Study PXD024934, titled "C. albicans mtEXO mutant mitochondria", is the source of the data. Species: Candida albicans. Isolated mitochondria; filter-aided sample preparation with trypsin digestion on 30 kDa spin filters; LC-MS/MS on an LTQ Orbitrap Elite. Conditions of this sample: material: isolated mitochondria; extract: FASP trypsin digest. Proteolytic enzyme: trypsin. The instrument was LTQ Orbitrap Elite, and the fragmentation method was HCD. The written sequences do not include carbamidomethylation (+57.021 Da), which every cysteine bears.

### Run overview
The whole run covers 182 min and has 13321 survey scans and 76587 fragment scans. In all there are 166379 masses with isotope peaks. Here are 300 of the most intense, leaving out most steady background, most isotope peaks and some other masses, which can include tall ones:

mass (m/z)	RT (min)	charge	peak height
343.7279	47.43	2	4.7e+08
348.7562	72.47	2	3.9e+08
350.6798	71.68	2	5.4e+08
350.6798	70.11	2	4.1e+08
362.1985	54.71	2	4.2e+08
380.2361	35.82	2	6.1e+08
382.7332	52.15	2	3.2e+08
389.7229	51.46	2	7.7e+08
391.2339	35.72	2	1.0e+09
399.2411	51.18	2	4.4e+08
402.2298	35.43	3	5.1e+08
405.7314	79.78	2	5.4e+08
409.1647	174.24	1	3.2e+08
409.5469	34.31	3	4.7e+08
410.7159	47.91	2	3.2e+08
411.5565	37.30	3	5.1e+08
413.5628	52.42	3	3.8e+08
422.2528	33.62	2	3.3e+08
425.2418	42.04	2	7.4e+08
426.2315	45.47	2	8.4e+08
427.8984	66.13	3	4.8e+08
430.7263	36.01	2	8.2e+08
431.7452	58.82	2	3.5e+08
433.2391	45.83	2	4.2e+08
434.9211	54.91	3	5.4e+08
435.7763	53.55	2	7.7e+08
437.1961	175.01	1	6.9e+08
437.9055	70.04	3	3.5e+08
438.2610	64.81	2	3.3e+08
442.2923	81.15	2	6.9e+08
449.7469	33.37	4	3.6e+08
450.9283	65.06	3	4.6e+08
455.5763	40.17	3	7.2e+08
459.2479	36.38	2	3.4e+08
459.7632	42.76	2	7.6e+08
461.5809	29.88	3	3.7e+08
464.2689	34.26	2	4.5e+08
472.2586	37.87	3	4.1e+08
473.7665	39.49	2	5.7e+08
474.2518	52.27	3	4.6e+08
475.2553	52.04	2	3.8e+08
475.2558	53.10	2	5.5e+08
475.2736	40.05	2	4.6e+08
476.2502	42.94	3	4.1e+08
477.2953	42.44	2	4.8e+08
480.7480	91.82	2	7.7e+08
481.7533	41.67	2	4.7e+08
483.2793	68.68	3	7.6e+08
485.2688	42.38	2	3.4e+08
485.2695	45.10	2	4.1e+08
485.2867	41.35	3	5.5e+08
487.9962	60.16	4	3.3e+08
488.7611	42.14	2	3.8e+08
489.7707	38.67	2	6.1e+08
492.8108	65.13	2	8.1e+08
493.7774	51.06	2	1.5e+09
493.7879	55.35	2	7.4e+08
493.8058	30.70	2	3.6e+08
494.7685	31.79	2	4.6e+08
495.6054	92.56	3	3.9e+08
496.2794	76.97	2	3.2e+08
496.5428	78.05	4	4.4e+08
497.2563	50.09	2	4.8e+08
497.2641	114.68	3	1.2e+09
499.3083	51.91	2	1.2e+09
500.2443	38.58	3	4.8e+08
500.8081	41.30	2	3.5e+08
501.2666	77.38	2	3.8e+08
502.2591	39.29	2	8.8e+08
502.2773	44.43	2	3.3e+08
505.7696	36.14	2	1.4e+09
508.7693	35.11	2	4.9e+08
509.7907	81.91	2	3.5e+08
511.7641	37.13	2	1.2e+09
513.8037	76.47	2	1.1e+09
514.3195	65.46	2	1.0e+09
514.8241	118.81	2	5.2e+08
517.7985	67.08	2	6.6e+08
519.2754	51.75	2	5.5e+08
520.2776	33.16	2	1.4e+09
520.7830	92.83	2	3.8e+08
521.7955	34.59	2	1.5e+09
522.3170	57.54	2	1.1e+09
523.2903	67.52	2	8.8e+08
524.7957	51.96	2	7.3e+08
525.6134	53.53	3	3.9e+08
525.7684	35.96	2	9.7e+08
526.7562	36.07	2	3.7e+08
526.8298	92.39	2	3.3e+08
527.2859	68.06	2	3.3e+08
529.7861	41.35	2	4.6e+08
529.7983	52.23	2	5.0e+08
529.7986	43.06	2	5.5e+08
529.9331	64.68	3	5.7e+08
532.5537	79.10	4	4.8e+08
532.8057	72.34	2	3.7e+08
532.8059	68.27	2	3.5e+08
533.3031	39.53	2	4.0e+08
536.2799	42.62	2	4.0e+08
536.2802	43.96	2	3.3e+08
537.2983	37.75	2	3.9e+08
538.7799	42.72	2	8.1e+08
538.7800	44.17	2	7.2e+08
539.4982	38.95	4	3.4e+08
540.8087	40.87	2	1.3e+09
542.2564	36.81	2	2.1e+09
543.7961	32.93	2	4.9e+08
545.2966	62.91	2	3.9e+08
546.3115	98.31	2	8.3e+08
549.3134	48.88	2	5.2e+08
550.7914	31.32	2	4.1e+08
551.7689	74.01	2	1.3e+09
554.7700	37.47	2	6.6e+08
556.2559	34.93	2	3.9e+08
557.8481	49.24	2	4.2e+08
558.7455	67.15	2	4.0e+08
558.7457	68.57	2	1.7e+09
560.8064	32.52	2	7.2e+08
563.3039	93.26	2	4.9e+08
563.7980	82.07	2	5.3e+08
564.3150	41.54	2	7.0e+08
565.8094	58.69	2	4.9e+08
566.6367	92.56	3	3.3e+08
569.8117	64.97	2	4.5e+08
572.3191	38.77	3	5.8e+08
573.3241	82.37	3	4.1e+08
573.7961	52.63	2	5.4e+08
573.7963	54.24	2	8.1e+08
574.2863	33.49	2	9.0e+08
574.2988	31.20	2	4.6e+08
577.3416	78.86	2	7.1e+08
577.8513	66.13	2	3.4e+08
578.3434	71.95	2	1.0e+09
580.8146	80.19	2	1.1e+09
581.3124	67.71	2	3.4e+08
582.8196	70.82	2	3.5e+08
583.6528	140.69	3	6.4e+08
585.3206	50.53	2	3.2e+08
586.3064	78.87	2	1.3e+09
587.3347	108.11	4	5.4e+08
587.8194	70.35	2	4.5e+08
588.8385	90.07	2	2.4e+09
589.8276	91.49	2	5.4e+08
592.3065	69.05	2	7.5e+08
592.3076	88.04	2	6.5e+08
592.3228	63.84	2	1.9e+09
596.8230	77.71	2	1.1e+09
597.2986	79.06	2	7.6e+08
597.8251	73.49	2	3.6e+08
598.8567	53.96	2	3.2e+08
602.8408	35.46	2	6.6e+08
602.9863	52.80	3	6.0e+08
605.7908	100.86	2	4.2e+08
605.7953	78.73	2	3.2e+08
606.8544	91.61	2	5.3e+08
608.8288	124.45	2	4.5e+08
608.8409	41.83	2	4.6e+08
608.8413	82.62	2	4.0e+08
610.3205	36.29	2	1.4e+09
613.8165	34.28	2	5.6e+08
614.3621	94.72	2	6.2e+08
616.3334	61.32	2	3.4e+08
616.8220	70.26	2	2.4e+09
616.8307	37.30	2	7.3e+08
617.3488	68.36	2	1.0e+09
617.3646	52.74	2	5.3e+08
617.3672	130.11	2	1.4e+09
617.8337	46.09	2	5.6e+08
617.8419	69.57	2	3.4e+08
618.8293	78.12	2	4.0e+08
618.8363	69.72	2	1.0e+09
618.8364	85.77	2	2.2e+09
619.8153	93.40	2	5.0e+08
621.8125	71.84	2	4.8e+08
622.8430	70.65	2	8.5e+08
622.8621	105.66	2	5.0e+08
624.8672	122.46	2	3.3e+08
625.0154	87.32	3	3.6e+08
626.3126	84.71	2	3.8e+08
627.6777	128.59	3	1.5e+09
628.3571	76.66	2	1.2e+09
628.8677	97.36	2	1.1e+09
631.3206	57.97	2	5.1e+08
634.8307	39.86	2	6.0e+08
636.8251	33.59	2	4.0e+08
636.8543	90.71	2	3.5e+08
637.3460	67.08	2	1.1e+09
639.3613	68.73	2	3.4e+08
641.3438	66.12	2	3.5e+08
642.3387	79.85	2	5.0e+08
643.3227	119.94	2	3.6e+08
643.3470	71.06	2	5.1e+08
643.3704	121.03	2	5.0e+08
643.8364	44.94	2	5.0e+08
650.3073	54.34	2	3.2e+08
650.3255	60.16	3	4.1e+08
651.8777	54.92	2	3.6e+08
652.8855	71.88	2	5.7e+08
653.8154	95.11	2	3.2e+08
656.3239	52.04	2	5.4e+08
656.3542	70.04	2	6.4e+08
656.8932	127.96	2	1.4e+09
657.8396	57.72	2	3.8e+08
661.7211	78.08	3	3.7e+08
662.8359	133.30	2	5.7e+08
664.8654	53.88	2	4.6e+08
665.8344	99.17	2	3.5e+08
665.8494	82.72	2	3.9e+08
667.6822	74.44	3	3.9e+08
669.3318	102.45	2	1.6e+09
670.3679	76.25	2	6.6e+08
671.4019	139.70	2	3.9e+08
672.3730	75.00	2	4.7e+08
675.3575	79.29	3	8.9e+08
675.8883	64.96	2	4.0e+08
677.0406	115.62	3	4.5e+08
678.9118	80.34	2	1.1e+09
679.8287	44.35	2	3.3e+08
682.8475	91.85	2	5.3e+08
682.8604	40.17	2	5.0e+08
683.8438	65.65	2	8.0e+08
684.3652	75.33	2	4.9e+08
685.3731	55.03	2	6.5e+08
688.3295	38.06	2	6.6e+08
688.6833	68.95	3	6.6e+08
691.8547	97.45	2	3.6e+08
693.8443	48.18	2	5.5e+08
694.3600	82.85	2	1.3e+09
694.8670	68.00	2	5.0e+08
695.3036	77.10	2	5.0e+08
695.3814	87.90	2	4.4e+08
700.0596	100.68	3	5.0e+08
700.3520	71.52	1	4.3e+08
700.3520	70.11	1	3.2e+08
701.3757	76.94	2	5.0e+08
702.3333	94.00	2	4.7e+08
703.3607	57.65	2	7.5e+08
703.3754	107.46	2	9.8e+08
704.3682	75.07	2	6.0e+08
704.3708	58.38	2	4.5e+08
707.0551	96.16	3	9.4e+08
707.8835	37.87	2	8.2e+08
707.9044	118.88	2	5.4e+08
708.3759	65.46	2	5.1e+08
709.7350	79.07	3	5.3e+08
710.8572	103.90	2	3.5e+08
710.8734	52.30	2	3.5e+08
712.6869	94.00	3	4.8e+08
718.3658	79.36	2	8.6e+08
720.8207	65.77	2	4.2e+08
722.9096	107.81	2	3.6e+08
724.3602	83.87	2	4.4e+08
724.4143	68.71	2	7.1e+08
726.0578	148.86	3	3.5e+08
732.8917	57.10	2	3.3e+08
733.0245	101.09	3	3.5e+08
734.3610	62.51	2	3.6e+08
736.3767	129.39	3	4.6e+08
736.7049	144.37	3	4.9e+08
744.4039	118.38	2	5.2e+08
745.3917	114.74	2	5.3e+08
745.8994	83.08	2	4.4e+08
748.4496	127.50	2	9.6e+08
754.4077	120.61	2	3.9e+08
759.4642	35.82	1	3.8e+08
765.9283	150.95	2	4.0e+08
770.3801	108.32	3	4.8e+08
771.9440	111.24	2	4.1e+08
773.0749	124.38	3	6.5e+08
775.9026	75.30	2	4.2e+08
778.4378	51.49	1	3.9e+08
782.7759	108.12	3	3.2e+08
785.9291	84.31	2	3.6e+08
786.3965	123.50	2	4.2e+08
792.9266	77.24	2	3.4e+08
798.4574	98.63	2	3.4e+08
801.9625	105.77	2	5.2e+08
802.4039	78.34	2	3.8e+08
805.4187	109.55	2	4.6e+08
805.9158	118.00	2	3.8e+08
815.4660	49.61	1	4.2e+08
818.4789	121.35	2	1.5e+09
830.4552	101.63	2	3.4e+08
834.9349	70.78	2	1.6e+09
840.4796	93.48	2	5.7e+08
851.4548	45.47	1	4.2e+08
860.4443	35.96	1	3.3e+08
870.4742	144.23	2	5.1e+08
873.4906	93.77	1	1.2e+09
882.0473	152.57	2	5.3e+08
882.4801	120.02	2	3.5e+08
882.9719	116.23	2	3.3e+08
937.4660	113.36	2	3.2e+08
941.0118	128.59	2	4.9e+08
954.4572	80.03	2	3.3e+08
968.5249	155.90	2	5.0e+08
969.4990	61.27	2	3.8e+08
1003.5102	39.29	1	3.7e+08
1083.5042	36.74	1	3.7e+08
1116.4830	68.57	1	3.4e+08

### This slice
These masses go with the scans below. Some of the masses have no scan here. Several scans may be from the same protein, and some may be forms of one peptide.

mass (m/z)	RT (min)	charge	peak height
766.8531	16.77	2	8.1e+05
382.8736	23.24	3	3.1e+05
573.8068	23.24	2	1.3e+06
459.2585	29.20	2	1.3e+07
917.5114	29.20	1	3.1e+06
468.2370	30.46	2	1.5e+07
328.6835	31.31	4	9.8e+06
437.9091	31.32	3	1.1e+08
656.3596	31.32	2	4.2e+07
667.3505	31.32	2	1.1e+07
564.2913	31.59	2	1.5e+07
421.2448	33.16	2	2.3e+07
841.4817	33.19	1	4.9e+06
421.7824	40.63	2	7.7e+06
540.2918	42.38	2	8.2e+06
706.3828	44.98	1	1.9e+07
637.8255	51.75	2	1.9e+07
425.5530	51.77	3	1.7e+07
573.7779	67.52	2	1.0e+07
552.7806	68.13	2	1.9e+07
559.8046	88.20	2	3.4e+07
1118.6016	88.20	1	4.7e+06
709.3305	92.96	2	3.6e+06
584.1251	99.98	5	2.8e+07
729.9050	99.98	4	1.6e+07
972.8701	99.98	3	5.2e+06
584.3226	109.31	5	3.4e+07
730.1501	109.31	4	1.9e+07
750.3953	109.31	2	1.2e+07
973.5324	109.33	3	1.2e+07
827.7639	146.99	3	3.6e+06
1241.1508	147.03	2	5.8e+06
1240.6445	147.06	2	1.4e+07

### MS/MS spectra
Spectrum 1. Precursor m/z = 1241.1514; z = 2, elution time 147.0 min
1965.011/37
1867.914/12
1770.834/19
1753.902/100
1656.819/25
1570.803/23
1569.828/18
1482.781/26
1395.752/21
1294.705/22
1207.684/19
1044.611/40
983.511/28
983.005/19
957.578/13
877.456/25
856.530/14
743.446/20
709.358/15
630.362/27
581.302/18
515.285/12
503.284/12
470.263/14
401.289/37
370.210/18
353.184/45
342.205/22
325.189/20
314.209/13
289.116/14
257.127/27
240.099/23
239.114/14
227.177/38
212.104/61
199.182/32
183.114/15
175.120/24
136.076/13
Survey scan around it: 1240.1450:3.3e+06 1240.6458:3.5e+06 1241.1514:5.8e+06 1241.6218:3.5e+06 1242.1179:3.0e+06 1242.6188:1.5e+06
Assignments: 175.120 is y1 +R, 401.289 is y3 +LI, 630.362 is y5 +ND, 743.446 is y6 +I, 856.530 is y7 +L, 957.578 is y8 +T, 1044.611 is y9 +S, 1207.684 is y10 +Y, 1294.705 is y11 +S, 1395.752 is y12 +T, 1482.781 is y13 +S, 1569.828 is y14 +S, 1753.902 is y16 +PS, 877.456 is y16 2+, 1965.011 is y18 +PN, 983.005 is y18 2+, 227.177 is b2 +LL, 314.209 is b3 +S, 515.285 is b5 +SN, 709.358 is b7-NH3, 199.182 is a2, 212.104 is NP internal, 289.116 is SSN internal, 342.205 is DLI internal, 136.076 is Imm-Y, 983.511 is y18 2+ M+1
Suggested sequence: LLSSNPNPSSSTSYSTLINDLIR selected as M+2 (0.99)
Protein: Insulin-induced protein (INSIG) family protein (FOB64_000476, A0A8H6F5S1)

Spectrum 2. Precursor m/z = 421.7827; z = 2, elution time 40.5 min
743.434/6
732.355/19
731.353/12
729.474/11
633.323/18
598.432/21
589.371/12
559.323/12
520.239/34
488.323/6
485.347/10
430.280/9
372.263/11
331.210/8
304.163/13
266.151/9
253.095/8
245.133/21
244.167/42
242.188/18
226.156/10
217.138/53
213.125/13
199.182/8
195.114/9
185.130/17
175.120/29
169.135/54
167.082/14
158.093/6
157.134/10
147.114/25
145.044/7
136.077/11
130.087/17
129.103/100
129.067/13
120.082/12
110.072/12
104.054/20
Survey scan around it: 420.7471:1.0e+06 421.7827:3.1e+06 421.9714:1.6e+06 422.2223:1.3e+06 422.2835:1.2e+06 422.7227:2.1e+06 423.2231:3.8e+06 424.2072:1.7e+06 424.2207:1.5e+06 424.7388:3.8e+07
Assignments: 147.114 is y1 +K, 244.167 is y2 +P, 372.263 is y3 +K, 485.347 is y4 +L, 598.432 is y5 +I, 729.474 is y6 +M, 245.133 is b2 +IM, 129.103 is y1-H2O, 130.087 is y1-NH3, 226.156 is y2-H2O, 217.138 is a2, 104.054 is Imm-M
Suggested sequence: IMILKPK (0.99)
Protein: Mitochondrial 37S ribosomal protein MRPS12 (CAALFM_C106070WA, Q5AA46)

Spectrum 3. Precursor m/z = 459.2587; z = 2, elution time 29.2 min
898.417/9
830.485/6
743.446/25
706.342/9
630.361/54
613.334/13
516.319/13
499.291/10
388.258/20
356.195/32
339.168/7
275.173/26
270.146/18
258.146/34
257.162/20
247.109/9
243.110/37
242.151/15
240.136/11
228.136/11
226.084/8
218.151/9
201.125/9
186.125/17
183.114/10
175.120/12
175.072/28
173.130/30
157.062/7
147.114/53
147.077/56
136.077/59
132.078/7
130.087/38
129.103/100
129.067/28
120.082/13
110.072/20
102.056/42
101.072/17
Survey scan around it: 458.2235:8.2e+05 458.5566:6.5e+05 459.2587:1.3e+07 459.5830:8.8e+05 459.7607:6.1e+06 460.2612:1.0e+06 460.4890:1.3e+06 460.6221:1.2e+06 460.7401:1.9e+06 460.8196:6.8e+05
Assignments: 147.114 is y1 +K, 275.173 is y2 +Q, 388.258 is y3 +I, 516.319 is y4 +Q, 630.361 is y5 +N, 743.446 is y6 +L, 830.485 is y7 +S, 175.072 is b2 +SS, 129.103 is y1-H2O, 130.087 is y1-NH3, 257.162 is y2-H2O, 258.146 is y2-NH3, 499.291 is y4-NH3, 613.334 is y5-NH3, 157.062 is b2-H2O, 270.146 is b3-H2O, 147.077 is a2, 173.130 is SL-CO internal, 183.114 is SL-H2O internal, 201.125 is SL internal, 228.136 is LN internal, 242.151 is QI internal, 243.110 is NQ internal, 356.195 is LNQ internal, 101.072 is Imm-Q
Suggested sequence: SSLNQIQK (0.99)
Protein: Mitochondrial 37S ribosomal protein MRPS12 (CAALFM_C106070WA, Q5AA46)

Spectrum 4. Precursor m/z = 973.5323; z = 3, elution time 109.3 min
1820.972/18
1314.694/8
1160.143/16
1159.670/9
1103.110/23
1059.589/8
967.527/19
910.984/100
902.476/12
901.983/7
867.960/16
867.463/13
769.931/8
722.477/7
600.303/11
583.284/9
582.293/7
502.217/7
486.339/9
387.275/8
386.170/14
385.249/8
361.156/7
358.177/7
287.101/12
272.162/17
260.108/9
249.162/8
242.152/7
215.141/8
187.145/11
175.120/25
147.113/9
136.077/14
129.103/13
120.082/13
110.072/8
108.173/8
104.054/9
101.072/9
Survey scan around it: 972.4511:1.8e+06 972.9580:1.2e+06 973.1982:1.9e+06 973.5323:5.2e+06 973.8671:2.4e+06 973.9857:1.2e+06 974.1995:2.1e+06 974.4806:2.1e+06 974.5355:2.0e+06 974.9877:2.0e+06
Assignments: 175.120 is y1 +R, 387.275 is y3 +LV, 486.339 is y4 +V, 722.477 is y6 +HV, 1820.972 is y16, 910.984 is y16 2+, 967.527 is y17 2+ +I, 1059.589 is y19 2+ +AL, 1103.110 is y20 2+ +S, 215.141 is b2 +LT, 600.303 is b6, 901.983 is y16-H2O 2+, 902.476 is y16-NH3 2+, 582.293 is b6-H2O, 583.284 is b6-NH3, 187.145 is a2, 242.152 is LQ internal, 272.162 is ISA internal, 287.101 is N[+0.9840]GN internal, 385.249 is ISAL internal, 386.170 is N[+0.9840]GNV internal, 101.072 is Imm-Q, 110.072 is Imm-H
Suggested sequence: LTN[+0.9840]GNVISALIPGEGHNLQEHHVVLVR selected as M+1 (0.80); alternatively LTNGN[+0.9840]VISALIPGEGHNLQEHHVVLVR selected as M+1 (0.05)
Protein: Mitochondrial 37S ribosomal protein MRPS12 (CAALFM_C106070WA, Q5AA46)

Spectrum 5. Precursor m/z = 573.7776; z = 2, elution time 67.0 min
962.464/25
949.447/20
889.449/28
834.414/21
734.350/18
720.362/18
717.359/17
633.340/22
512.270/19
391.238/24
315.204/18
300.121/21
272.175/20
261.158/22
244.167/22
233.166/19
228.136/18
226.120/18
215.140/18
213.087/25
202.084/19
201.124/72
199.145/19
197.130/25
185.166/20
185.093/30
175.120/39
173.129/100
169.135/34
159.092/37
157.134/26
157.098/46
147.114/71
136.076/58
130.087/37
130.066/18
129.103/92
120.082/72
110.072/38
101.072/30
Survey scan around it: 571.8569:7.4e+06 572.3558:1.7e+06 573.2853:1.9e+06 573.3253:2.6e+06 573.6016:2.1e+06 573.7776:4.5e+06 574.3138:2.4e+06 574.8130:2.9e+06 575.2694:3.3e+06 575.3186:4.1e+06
Assignments: 147.114 is y1 +K, 391.238 is y3 +PF, 734.350 is y6 +DNN, 962.464 is y8 +DL, 185.093 is b2 +SP, 300.121 is b3 +D, 129.103 is y1-H2O, 130.087 is y1-NH3, 157.098 is a2, 120.082 is Imm-F
Suggested sequence: SPDLDNNPFK (0.99)
Protein: Mitochondrial 37S ribosomal protein MRPS12 (CAALFM_C106070WA, Q5AA46)

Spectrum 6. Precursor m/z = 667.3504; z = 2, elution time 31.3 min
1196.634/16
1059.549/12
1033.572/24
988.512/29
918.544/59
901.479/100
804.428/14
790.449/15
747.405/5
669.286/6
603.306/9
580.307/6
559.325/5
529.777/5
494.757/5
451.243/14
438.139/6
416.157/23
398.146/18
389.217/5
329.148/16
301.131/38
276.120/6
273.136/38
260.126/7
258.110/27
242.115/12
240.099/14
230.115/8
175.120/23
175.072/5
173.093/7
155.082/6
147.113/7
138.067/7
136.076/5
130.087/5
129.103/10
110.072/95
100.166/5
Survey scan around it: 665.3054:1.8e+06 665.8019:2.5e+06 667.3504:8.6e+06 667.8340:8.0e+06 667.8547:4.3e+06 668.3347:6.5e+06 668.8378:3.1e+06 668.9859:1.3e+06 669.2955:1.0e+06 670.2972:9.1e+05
Assignments: none
Suggested sequence: no reliable match

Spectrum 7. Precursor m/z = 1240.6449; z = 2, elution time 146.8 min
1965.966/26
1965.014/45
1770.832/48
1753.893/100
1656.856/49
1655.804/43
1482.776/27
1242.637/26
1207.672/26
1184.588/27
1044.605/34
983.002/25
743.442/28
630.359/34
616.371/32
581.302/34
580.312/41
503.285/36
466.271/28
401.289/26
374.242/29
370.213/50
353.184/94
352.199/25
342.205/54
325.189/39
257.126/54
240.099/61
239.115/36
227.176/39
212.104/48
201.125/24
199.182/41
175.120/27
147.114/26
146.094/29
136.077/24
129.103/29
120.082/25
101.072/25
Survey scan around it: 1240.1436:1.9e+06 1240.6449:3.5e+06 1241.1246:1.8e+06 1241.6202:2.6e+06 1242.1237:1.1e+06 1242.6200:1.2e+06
Assignments: 175.120 is y1 +R, 401.289 is y3 +LI, 630.359 is y5 +ND, 743.442 is y6 +I, 1044.605 is y9 +STL, 1207.672 is y10 +Y, 1482.776 is y13 +STS, 1656.856 is y15 +SS, 1753.893 is y16 +P, 1965.014 is y18 +PN, 983.002 is y18 2+, 227.176 is b2 +LL, 199.182 is a2, 342.205 is DLI internal, 136.077 is Imm-Y
Suggested sequence: LLSSNPNPSSSTSYSTLINDLIR selected as M+1 (0.98)
Protein: Insulin-induced protein (INSIG) family protein (FOB64_000476, A0A8H6F5S1)

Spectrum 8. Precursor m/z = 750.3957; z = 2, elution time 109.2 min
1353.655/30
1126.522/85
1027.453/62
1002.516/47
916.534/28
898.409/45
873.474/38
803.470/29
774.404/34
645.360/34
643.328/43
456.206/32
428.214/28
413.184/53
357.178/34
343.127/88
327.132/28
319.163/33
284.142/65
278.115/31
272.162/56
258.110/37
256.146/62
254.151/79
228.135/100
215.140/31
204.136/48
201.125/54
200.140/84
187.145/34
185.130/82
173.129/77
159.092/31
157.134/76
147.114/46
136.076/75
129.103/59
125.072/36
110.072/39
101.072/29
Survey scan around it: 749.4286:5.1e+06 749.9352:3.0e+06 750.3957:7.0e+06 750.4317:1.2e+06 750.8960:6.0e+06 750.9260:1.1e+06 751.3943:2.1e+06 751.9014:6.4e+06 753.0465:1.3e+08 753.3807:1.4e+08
Assignments: 147.114 is y1 +K, 204.136 is y2 +G, 319.163 is y3 +D, 645.360 is y7, 774.404 is y8 +E, 873.474 is y9 +V, 1002.516 is y10 +E, 643.328 is y12 2+ +PW, 215.140 is b2 +IT, 129.103 is y1-H2O, 187.145 is a2, 228.135 is GAV internal, 258.110 is EGA internal, 357.178 is VEGA internal, 413.184 is PWE internal, 159.092 is Imm-W
Suggested sequence: ITPWEVEGAVVDGK (0.99)
Protein: Tryptophan--tRNA ligase, cytoplasmic (WRS1, Q5A3P4)

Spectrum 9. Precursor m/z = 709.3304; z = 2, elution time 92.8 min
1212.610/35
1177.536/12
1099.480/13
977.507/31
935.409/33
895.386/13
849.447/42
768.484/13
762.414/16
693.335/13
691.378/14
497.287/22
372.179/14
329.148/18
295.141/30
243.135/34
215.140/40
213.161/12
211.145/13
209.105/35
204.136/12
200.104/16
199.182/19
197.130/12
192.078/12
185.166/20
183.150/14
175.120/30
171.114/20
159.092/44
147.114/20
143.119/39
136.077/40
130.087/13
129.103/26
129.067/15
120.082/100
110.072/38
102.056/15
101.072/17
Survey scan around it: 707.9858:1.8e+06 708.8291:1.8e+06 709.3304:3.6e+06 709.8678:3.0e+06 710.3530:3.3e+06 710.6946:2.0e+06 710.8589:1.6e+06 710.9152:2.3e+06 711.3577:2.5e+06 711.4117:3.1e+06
Assignments: 147.114 is y1 +K, 204.136 is y2 +G, 895.386 is y8, 1099.480 is y10 +GF, 171.114 is b2 +AV, 129.103 is y1-H2O, 130.087 is y1-NH3, 143.119 is a2, 120.082 is Imm-F
Suggested sequence: AVFGFTDSDCIGK selected as M+1 (0.85)
Protein: Tryptophan--tRNA ligase, cytoplasmic (WRS1, Q5A3P4)

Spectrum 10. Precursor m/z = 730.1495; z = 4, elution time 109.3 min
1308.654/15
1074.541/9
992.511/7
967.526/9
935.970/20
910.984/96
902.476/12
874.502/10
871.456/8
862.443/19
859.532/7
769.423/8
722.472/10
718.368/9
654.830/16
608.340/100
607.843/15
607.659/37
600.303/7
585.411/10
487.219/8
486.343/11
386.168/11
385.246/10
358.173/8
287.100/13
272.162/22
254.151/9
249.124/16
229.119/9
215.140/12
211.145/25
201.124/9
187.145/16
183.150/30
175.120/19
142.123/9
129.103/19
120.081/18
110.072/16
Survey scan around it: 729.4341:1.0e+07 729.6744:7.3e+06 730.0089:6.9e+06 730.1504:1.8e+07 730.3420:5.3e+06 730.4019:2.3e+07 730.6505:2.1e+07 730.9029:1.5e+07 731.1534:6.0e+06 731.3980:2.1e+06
Assignments: 175.120 is y1 +R, 486.343 is y4 +VLV, 585.411 is y5 +V, 722.472 is y6 +H, 859.532 is y7 +H, 769.423 is y13 2+, 910.984 is y16 2+ +PGE, 607.659 is y16 3+, 967.526 is y17 2+ +I, 215.140 is b2 +LT, 600.303 is b6, 871.456 is b9 +ISA, 902.476 is y16-NH3 2+, 187.145 is a2, 183.150 is IP-CO internal, 201.124 is IS internal, 211.145 is IP internal, 254.151 is ISA-H2O internal, 272.162 is ISA internal, 287.100 is N[+0.9840]GN internal, 385.246 is ISAL internal, 386.168 is N[+0.9840]GNV internal, 110.072 is Imm-H
Suggested sequence: LTN[+0.9840]GNVISALIPGEGHNLQEHHVVLVR (0.70); alternatively LTNGN[+0.9840]VISALIPGEGHNLQEHHVVLVR (0.15)
Localization is not certain.
Protein: Mitochondrial 37S ribosomal protein MRPS12 (CAALFM_C106070WA, Q5AA46)

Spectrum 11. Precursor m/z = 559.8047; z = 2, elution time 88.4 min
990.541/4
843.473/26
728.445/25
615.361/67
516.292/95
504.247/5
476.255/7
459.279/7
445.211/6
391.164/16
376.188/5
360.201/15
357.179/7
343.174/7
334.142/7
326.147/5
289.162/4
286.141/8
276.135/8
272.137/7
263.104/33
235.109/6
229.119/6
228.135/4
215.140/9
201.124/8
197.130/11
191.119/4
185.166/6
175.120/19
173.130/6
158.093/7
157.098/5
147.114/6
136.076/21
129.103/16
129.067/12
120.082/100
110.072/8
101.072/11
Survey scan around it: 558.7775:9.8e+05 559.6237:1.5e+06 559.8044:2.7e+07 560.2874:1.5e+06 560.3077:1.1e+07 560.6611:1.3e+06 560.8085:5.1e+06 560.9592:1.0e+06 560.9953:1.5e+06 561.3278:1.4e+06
Assignments: 175.120 is y1 +R, 289.162 is y2 +N, 360.201 is y3 +A, 516.292 is y5 +GV, 615.361 is y6 +V, 728.445 is y7 +L, 843.473 is y8 +D, 990.541 is y9 +F, 129.067 is b2 +GA, 276.135 is b3 +F, 391.164 is b4 +D, 504.247 is b5 +L, 158.093 is y1-NH3, 272.137 is y2-NH3, 343.174 is y3-NH3, 101.072 is a2, 476.255 is a5, 129.103 is VG-CO internal, 157.098 is VG internal, 201.124 is DL-CO internal, 228.135 is GVA internal, 229.119 is DL internal, 235.109 is FD-CO internal, 263.104 is FD internal, 334.142 is AFD internal, 376.188 is FDL internal, 120.082 is Imm-F
Suggested sequence: GAFDLVGVANR (0.99)
Protein: Mitochondrial 37S ribosomal protein MRPS12 (CAALFM_C106070WA, Q5AA46)

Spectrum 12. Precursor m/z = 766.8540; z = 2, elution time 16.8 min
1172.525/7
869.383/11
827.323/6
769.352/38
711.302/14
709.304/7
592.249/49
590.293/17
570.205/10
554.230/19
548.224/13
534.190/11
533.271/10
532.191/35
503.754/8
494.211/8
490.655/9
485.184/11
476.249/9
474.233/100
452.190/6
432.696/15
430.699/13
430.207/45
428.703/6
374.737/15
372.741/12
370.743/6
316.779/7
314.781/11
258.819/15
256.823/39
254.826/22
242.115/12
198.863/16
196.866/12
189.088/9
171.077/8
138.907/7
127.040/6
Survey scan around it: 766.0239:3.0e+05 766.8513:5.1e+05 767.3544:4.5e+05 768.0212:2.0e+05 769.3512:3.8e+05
Assignments: 869.383 is y9, 1172.525 is y12 +TTT, 189.088 is b2 +ST, 171.077 is b2-H2O, 242.115 is b3-H2O
Suggested sequence: STATTTTSSSSSSEAK (0.60)
Protein: Insulin-induced protein (INSIG) family protein (FOB64_000476, A0A8H6F5S1), if the peptide is right

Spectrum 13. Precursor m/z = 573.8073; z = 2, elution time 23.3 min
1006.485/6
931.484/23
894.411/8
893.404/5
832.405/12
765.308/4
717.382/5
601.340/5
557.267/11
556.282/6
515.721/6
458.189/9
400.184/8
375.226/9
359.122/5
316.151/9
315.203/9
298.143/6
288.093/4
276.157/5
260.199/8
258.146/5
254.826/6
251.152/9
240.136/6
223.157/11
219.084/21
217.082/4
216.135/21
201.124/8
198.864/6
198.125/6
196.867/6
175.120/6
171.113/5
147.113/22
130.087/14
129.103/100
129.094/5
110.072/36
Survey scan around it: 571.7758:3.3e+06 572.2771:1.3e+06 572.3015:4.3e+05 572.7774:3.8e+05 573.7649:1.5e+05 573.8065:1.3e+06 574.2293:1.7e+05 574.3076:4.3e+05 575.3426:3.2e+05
Assignments: 147.113 is y1 +K, 276.157 is y2 +E, 375.226 is y3 +V, 717.382 is y6 +DQV, 832.405 is y7 +D, 931.484 is y8 +V, 216.135 is b2 +SK, 315.203 is b3 +V, 129.103 is y1-H2O, 130.087 is y1-NH3, 258.146 is y2-H2O, 198.125 is b2-H2O, 359.122 is DDQ internal, 458.189 is VDDQ internal
Suggested sequence: SKVDDQVVEK (0.98)
Protein: Tryptophan--tRNA ligase, cytoplasmic (WRS1, Q5A3P4)

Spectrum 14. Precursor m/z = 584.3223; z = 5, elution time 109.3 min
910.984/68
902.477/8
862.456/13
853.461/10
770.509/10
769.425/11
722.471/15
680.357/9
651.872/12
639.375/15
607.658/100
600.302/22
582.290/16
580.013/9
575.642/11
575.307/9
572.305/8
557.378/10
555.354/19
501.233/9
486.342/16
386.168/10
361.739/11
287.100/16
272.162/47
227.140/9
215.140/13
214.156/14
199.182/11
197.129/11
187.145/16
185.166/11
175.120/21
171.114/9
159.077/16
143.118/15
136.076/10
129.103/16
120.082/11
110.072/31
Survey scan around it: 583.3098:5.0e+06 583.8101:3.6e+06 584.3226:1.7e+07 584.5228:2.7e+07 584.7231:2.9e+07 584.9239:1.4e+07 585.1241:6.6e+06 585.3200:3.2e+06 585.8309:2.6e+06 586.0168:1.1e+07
Assignments: 175.120 is y1 +R, 486.342 is y4 +VLV, 722.471 is y6 +HV, 361.739 is y6 2+, 769.425 is y13 2+, 862.456 is y15 2+ +GE, 575.307 is y15 3+, 910.984 is y16 2+ +P, 607.658 is y16 3+, 215.140 is b2 +LT, 501.233 is b5 +N[+0.9840]GN, 600.302 is b6 +V, 902.477 is y16-NH3 2+, 197.129 is b2-H2O, 582.290 is b6-H2O, 187.145 is a2, 572.305 is a6, 159.077 is SA internal, 272.162 is ISA internal, 287.100 is N[+0.9840]GN internal, 386.168 is N[+0.9840]GNV internal, 110.072 is Imm-H, 575.642 is y15 3+ M+1
Suggested sequence: LTN[+0.9840]GNVISALIPGEGHNLQEHHVVLVR (0.65); alternatively LTNGN[+0.9840]VISALIPGEGHNLQEHHVVLVR (0.25)
Localization is not certain.
Protein: Mitochondrial 37S ribosomal protein MRPS12 (CAALFM_C106070WA, Q5AA46)

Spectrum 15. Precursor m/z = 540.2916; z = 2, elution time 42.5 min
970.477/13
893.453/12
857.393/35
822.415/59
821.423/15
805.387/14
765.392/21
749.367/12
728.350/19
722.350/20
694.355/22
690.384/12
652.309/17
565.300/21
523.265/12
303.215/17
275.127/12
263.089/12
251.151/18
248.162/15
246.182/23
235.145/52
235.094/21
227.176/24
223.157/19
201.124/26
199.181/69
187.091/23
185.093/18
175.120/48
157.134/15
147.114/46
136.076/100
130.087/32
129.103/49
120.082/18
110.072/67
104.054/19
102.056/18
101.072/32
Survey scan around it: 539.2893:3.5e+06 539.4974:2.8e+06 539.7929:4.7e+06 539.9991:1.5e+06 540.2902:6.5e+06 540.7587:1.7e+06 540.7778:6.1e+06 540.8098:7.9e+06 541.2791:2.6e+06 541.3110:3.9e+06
Assignments: 175.120 is y1 +R, 523.265 is y4 +QGY, 652.309 is y5 +E, 765.392 is y6 +L, 893.453 is y7 +Q, 157.134 is a2, 101.072 is Imm-Q, 102.056 is Imm-E, 136.076 is Imm-Y
Suggested sequence: LAQLEQGYR selected as M+2 (0.90)
Protein: Tryptophan--tRNA ligase, cytoplasmic (WRS1, Q5A3P4)

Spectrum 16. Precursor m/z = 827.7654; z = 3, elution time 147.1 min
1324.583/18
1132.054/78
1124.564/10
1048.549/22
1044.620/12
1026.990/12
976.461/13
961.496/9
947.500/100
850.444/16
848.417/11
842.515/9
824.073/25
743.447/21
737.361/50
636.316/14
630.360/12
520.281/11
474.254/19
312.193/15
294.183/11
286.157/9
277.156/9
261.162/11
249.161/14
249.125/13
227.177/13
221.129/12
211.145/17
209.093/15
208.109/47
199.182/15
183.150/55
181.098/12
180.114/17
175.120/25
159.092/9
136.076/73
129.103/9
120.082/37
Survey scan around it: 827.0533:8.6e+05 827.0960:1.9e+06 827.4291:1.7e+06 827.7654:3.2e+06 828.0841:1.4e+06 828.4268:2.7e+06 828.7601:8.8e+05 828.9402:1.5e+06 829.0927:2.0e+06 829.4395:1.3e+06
Assignments: 175.120 is y1 +R, 630.360 is y5, 743.447 is y6 +I, 1044.620 is y9 +STL, 227.177 is b2 +LL, 199.182 is a2, 136.076 is Imm-Y
Suggested sequence: LLSSNPNPSSSTSYSTLINDLIR selected as M+2 (0.55)
Protein: Insulin-induced protein (INSIG) family protein (FOB64_000476, A0A8H6F5S1), if the peptide is right

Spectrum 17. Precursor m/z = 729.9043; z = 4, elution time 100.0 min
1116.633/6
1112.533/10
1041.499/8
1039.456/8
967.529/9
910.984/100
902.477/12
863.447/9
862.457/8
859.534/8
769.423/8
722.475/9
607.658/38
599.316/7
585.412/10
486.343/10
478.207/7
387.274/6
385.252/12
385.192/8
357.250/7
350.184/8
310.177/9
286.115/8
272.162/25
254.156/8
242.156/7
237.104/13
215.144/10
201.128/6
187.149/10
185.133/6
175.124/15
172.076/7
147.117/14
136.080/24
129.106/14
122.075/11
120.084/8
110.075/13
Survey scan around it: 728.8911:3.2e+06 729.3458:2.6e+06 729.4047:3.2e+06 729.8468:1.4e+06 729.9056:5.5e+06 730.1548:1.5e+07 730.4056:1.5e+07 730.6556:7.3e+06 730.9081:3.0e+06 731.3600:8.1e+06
Assignments: 387.274 is y3 +LVR, 486.343 is y4 +V, 585.412 is y5 +V, 722.475 is y6 +H, 859.534 is y7 +H, 1116.633 is y9 +QE, 769.423 is y13 2+, 862.457 is y15 2+ +GE, 910.984 is y16 2+ +P, 607.658 is y16 3+, 967.529 is y17 2+ +I, 599.316 is b6, 902.477 is y16-NH3 2+, 272.162 is ISA internal, 286.115 is NGN internal, 478.207 is PGEGH internal
Suggested sequence: LTNGNVISALIPGEGHNLQEHHVVLVR (0.90)
Protein: Mitochondrial 37S ribosomal protein MRPS12 (CAALFM_C106070WA, Q5AA46)

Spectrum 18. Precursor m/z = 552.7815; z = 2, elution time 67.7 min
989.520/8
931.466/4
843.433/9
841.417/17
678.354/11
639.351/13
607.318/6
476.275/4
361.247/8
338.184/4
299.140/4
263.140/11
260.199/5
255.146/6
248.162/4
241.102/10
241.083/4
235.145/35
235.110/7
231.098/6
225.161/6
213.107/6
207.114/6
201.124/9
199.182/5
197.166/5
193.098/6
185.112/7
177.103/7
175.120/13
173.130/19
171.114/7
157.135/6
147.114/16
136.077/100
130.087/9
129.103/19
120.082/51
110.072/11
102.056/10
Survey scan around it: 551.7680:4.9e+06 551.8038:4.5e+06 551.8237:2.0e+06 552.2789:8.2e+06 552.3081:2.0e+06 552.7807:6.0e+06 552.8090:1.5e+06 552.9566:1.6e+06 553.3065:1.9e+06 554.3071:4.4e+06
Assignments: none
Suggested sequence: no peptide assigned

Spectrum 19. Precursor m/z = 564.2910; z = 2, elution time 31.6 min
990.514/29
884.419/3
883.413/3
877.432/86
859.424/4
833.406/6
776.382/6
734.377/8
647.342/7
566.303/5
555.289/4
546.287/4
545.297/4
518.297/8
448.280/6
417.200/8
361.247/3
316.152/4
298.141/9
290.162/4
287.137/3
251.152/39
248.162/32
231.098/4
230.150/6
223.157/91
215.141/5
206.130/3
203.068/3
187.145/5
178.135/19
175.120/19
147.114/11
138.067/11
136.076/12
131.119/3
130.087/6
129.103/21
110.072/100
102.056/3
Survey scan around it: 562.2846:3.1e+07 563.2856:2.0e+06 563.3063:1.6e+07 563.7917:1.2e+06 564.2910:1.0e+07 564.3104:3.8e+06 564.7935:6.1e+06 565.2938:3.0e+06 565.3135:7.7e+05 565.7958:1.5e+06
Assignments: 175.120 is y1 +R, 518.297 is y4 +TLE, 647.342 is y5 +E, 776.382 is y6 +E, 877.432 is y7 +T, 990.514 is y8 +I, 251.152 is b2 +HI, 287.137 is y2-NH3, 859.424 is y7-H2O, 223.157 is a2, 555.289 is precursor-H2O 2+, 187.145 is IT-CO internal, 215.141 is IT internal, 231.098 is TE internal, 102.056 is Imm-E, 110.072 is Imm-H
Suggested sequence: HITEETLER (0.99)
Protein: Tryptophan--tRNA ligase, cytoplasmic (WRS1, Q5A3P4)

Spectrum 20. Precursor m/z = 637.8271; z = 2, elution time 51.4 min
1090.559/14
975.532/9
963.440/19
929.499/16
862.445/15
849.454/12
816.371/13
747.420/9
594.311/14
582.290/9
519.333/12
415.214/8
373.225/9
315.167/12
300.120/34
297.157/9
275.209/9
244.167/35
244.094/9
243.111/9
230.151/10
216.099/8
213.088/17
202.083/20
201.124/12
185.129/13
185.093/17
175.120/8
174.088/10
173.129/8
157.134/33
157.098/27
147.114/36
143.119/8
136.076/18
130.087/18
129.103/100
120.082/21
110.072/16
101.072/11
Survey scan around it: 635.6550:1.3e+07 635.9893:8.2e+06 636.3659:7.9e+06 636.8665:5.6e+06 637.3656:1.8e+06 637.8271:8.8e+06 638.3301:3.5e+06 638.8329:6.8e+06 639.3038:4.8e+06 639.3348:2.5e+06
Relative to scan 5, the neutral mass is about 128.10 Da heavier. The peaks in common include scan 5's b2, b3 and y1. Shifted by that mass: scan 5's y3 to 519.333 (y4 here), y6 to 862.445 (y7 here), y8 to 1090.559 (y9 here).
Assignments: 147.114 is y1 +K, 275.209 is y2 +K, 519.333 is y4 +PF, 747.420 is y6 +NN, 862.445 is y7 +D, 975.532 is y8 +L, 1090.559 is y9 +D, 594.311 is y10 2+ +P, 185.093 is b2 +SP, 300.120 is b3 +D, 129.103 is y1-H2O, 130.087 is y1-NH3, 157.098 is a2, 373.225 is PFK internal, 120.082 is Imm-F
Suggested sequence: SPDLDNNPFKK (0.99)
Protein: Mitochondrial 37S ribosomal protein MRPS12 (CAALFM_C106070WA, Q5AA46)

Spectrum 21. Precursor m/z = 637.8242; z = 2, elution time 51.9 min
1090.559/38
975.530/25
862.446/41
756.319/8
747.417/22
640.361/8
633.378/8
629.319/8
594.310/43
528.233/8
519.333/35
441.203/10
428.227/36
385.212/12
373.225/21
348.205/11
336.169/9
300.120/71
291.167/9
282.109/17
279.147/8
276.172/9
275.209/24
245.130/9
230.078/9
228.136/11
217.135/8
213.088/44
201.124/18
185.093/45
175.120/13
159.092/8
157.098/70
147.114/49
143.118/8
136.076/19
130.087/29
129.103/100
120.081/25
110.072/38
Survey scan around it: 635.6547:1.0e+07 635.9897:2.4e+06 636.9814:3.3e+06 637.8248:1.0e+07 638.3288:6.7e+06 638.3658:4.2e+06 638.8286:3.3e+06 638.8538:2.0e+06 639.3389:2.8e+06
Same precursor as scan 20. Shared peaks include that scan's y1, y2, y4, y6, y7, y8, y9 and y10 2+.
Assignments: 147.114 is y1 +K, 275.209 is y2 +K, 519.333 is y4 +PF, 633.378 is y5 +N, 747.417 is y6 +N, 862.446 is y7 +D, 975.530 is y8 +L, 1090.559 is y9 +D, 594.310 is y10 2+ +P, 185.093 is b2 +SP, 300.120 is b3 +D, 528.233 is b5 +LD, 756.319 is b7 +NN, 129.103 is y1-H2O, 130.087 is y1-NH3, 282.109 is b3-H2O, 157.098 is a2, 213.088 is PD internal, 217.135 is PF-CO internal, 230.078 is DN internal, 245.130 is PF internal, 276.172 is FK internal, 373.225 is PFK internal, 441.203 is PDLD internal, 120.081 is Imm-F
Suggested sequence: SPDLDNNPFKK (0.99)
Protein: Mitochondrial 37S ribosomal protein MRPS12 (CAALFM_C106070WA, Q5AA46)

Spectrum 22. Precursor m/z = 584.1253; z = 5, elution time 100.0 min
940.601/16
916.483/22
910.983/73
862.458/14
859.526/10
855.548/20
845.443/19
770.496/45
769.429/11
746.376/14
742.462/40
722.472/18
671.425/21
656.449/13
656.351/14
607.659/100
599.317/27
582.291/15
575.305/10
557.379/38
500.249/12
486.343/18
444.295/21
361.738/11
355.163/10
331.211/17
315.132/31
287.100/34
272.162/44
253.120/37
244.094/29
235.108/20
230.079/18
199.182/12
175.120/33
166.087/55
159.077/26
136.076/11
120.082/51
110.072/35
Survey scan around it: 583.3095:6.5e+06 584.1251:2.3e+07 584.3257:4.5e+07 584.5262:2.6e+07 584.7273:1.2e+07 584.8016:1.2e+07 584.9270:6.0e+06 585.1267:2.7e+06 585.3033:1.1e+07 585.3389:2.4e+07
The same neutral mass as scan 17, at another charge and at about the same time. The peaks in common include that scan's b6, y4, y6, y7, y13 2+, y15 2+, y16 2+ and y16 3+.
Assignments: 175.120 is y1 +R, 486.343 is y4 +VLV, 722.472 is y6 +HV, 361.738 is y6 2+, 859.526 is y7 +H, 769.429 is y13 2+, 862.458 is y15 2+ +GE, 575.305 is y15 3+, 910.983 is y16 2+ +P, 607.659 is y16 3+, 500.249 is b5, 599.317 is b6 +V, 582.291 is b6-NH3, 244.094 is GEG internal, 272.162 is ISA internal, 110.072 is Imm-H
Suggested sequence: LTNGNVISALIPGEGHNLQEHHVVLVR (0.90)
Protein: Mitochondrial 37S ribosomal protein MRPS12 (CAALFM_C106070WA, Q5AA46)

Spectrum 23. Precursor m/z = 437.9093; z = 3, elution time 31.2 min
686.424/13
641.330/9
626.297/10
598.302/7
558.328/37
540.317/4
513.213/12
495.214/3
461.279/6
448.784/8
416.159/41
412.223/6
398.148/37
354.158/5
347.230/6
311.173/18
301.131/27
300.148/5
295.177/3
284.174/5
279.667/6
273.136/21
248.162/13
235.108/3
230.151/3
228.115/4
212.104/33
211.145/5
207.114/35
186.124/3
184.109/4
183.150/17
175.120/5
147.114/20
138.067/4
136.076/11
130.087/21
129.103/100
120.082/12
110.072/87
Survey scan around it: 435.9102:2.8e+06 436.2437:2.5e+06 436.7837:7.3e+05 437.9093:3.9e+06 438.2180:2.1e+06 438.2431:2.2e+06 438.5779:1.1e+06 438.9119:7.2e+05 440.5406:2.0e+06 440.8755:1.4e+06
Assignments: 147.114 is y1 +K, 248.162 is y2 +T, 347.230 is y3 +V, 461.279 is y4 +N, 558.328 is y5 +P, 279.667 is y5 2+, 686.424 is y6 +K, 448.784 is y8 2+ +PI, 301.131 is b2 +HY, 416.159 is b3 +D, 513.213 is b4 +P, 626.297 is b5 +I, 129.103 is y1-H2O, 130.087 is y1-NH3, 230.151 is y2-H2O, 540.317 is y5-H2O, 398.148 is b3-H2O, 273.136 is a2, 598.302 is a5, 183.150 is PI-CO internal, 184.109 is PN-CO internal, 211.145 is PI internal, 212.104 is PN internal, 311.173 is PNV internal, 412.223 is PNVT internal, 110.072 is Imm-H, 136.076 is Imm-Y
Suggested sequence: HYDPIKPNVTK (0.99)
Protein: Mitochondrial 37S ribosomal protein MRPS12 (CAALFM_C106070WA, Q5AA46)

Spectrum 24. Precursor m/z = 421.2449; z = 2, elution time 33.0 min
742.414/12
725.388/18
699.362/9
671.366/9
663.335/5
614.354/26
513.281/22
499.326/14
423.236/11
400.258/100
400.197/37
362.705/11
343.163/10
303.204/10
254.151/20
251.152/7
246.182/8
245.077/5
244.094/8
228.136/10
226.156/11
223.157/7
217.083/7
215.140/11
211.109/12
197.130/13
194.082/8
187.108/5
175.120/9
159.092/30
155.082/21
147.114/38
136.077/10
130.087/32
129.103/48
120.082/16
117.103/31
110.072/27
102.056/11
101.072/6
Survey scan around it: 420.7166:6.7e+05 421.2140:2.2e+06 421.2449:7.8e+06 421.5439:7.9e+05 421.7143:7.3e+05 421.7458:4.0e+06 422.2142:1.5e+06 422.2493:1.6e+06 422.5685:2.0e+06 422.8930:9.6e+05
Assignments: 147.114 is y1 +K, 246.182 is y2 +V, 303.204 is y3 +G, 400.258 is y4 +P, 499.326 is y5 +V, 614.354 is y6 +D, 742.414 is y7 +Q, 228.136 is b2 +VQ, 343.163 is b3 +D, 129.103 is y1-H2O, 130.087 is y1-NH3, 725.388 is y7-NH3, 362.705 is y7-H2O 2+, 211.109 is b2-NH3, 155.082 is PG internal, 197.130 is VP internal, 244.094 is QD internal, 254.151 is VPG internal, 101.072 is Imm-Q
Suggested sequence: VQDVPGVK (0.99)
Protein: Mitochondrial 37S ribosomal protein MRPS12 (CAALFM_C106070WA, Q5AA46)

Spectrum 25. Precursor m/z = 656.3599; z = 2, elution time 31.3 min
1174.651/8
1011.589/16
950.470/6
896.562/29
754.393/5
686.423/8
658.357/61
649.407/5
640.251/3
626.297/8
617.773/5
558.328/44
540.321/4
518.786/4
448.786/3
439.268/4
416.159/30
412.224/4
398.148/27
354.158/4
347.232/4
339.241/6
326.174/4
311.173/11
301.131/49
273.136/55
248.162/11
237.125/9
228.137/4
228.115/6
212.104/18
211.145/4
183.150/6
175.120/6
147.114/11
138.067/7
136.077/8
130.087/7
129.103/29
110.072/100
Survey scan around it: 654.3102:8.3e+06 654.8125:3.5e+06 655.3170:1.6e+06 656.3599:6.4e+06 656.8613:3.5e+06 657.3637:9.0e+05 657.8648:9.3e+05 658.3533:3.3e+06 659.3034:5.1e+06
Same neutral mass as scan 23, at another charge and at about the same time. The peaks in common include scan 23's b3, b5, y1, y2, y3, y5, y6 and y8 2+.
Assignments: 147.114 is y1 +K, 248.162 is y2 +T, 347.232 is y3 +V, 558.328 is y5 +PN, 686.423 is y6 +K, 896.562 is y8 +PI, 448.786 is y8 2+, 1011.589 is y9 +D, 1174.651 is y10 +Y, 301.131 is b2 +HY, 416.159 is b3 +D, 626.297 is b5 +PI, 754.393 is b6 +K, 129.103 is y1-H2O, 130.087 is y1-NH3, 540.321 is y5-H2O, 398.148 is b3-H2O, 273.136 is a2, 183.150 is PI-CO internal, 211.145 is PI internal, 212.104 is PN internal, 311.173 is PNV internal, 326.174 is DPI internal, 339.241 is PIK internal, 412.224 is PNVT internal, 439.268 is KPNV internal, 649.407 is PIKPNV internal, 110.072 is Imm-H, 136.077 is Imm-Y
Suggested sequence: HYDPIKPNVTK (0.99)
Protein: Mitochondrial 37S ribosomal protein MRPS12 (CAALFM_C106070WA, Q5AA46)

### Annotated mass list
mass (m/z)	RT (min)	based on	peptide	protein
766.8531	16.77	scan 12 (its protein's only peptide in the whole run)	STATTTTSSSSSSEAK (uncertain)	Insulin-induced protein (INSIG) family protein (A0A8H6F5S1), if the peptide is right (rests on one peptide)
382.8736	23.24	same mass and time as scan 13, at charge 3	SKVDDQVVEK	WRS1
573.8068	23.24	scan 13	SKVDDQVVEK	WRS1
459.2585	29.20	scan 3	SSLNQIQK	Mitochondrial 37S ribosomal protein MRPS12 (Q5AA46)
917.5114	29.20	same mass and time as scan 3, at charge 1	SSLNQIQK	Mitochondrial 37S ribosomal protein MRPS12 (Q5AA46)
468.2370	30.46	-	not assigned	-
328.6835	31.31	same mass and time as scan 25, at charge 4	HYDPIKPNVTK	Mitochondrial 37S ribosomal protein MRPS12 (Q5AA46)
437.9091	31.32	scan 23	HYDPIKPNVTK	Mitochondrial 37S ribosomal protein MRPS12 (Q5AA46)
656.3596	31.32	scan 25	HYDPIKPNVTK	Mitochondrial 37S ribosomal protein MRPS12 (Q5AA46)
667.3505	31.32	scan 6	not assigned	-
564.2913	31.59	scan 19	HITEETLER	WRS1
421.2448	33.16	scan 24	VQDVPGVK	Mitochondrial 37S ribosomal protein MRPS12 (Q5AA46)
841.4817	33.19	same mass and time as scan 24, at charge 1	VQDVPGVK	Mitochondrial 37S ribosomal protein MRPS12 (Q5AA46)
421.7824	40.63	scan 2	IMILKPK	Mitochondrial 37S ribosomal protein MRPS12 (Q5AA46)
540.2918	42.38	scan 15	LAQLEQGYR selected as M+2	WRS1
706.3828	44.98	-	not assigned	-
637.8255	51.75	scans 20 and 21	SPDLDNNPFKK	Mitochondrial 37S ribosomal protein MRPS12 (Q5AA46)
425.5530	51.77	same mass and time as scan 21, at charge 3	SPDLDNNPFKK	Mitochondrial 37S ribosomal protein MRPS12 (Q5AA46)
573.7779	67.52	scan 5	SPDLDNNPFK	Mitochondrial 37S ribosomal protein MRPS12 (Q5AA46)
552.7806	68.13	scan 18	not assigned	-
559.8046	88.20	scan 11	GAFDLVGVANR	Mitochondrial 37S ribosomal protein MRPS12 (Q5AA46)
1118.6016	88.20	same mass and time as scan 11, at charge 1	GAFDLVGVANR	Mitochondrial 37S ribosomal protein MRPS12 (Q5AA46)
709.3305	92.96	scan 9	AVFGFTDSDCIGK selected as M+1	WRS1
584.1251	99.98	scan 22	LTNGNVISALIPGEGHNLQEHHVVLVR	Mitochondrial 37S ribosomal protein MRPS12 (Q5AA46)
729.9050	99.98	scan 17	LTNGNVISALIPGEGHNLQEHHVVLVR	Mitochondrial 37S ribosomal protein MRPS12 (Q5AA46)
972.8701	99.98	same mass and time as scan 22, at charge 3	LTNGNVISALIPGEGHNLQEHHVVLVR	Mitochondrial 37S ribosomal protein MRPS12 (Q5AA46)
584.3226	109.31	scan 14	LTN[+0.9840]GNVISALIPGEGHNLQEHHVVLVR (site uncertain)	Mitochondrial 37S ribosomal protein MRPS12 (Q5AA46)
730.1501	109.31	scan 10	LTN[+0.9840]GNVISALIPGEGHNLQEHHVVLVR (site uncertain)	Mitochondrial 37S ribosomal protein MRPS12 (Q5AA46)
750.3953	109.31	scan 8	ITPWEVEGAVVDGK	WRS1
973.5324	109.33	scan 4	LTN[+0.9840]GNVISALIPGEGHNLQEHHVVLVR selected as M+1 (uncertain)	Mitochondrial 37S ribosomal protein MRPS12 (Q5AA46)
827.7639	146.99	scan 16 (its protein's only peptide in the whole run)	LLSSNPNPSSSTSYSTLINDLIR selected as M+2 (uncertain)	Insulin-induced protein (INSIG) family protein (A0A8H6F5S1), if the peptide is right (rests on one peptide)
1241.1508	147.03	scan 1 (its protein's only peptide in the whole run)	LLSSNPNPSSSTSYSTLINDLIR selected as M+2	Insulin-induced protein (INSIG) family protein (A0A8H6F5S1) (rests on one peptide)
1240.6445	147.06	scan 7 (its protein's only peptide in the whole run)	LLSSNPNPSSSTSYSTLINDLIR selected as M+1	Insulin-induced protein (INSIG) family protein (A0A8H6F5S1) (rests on one peptide)

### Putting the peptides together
- Scans 2, 3, 4, 5, 10, 11, 14, 17, 20, 21, 22, 23, 24 and 25: 8 peptides of Mitochondrial 37S ribosomal protein MRPS12 (CAALFM_C106070WA, Q5AA46). These scans cover residues 56-63, 66-87, 93-99, 113-139, 143-150 and 156-166 of its 180 residues.
- Scans 8, 9, 13, 15 and 19: 5 peptides of Tryptophan--tRNA ligase, cytoplasmic (WRS1, Q5A3P4). These scans cover residues 20-33, 50-58, 203-215, 351-359 and 388-397 of its 424 residues.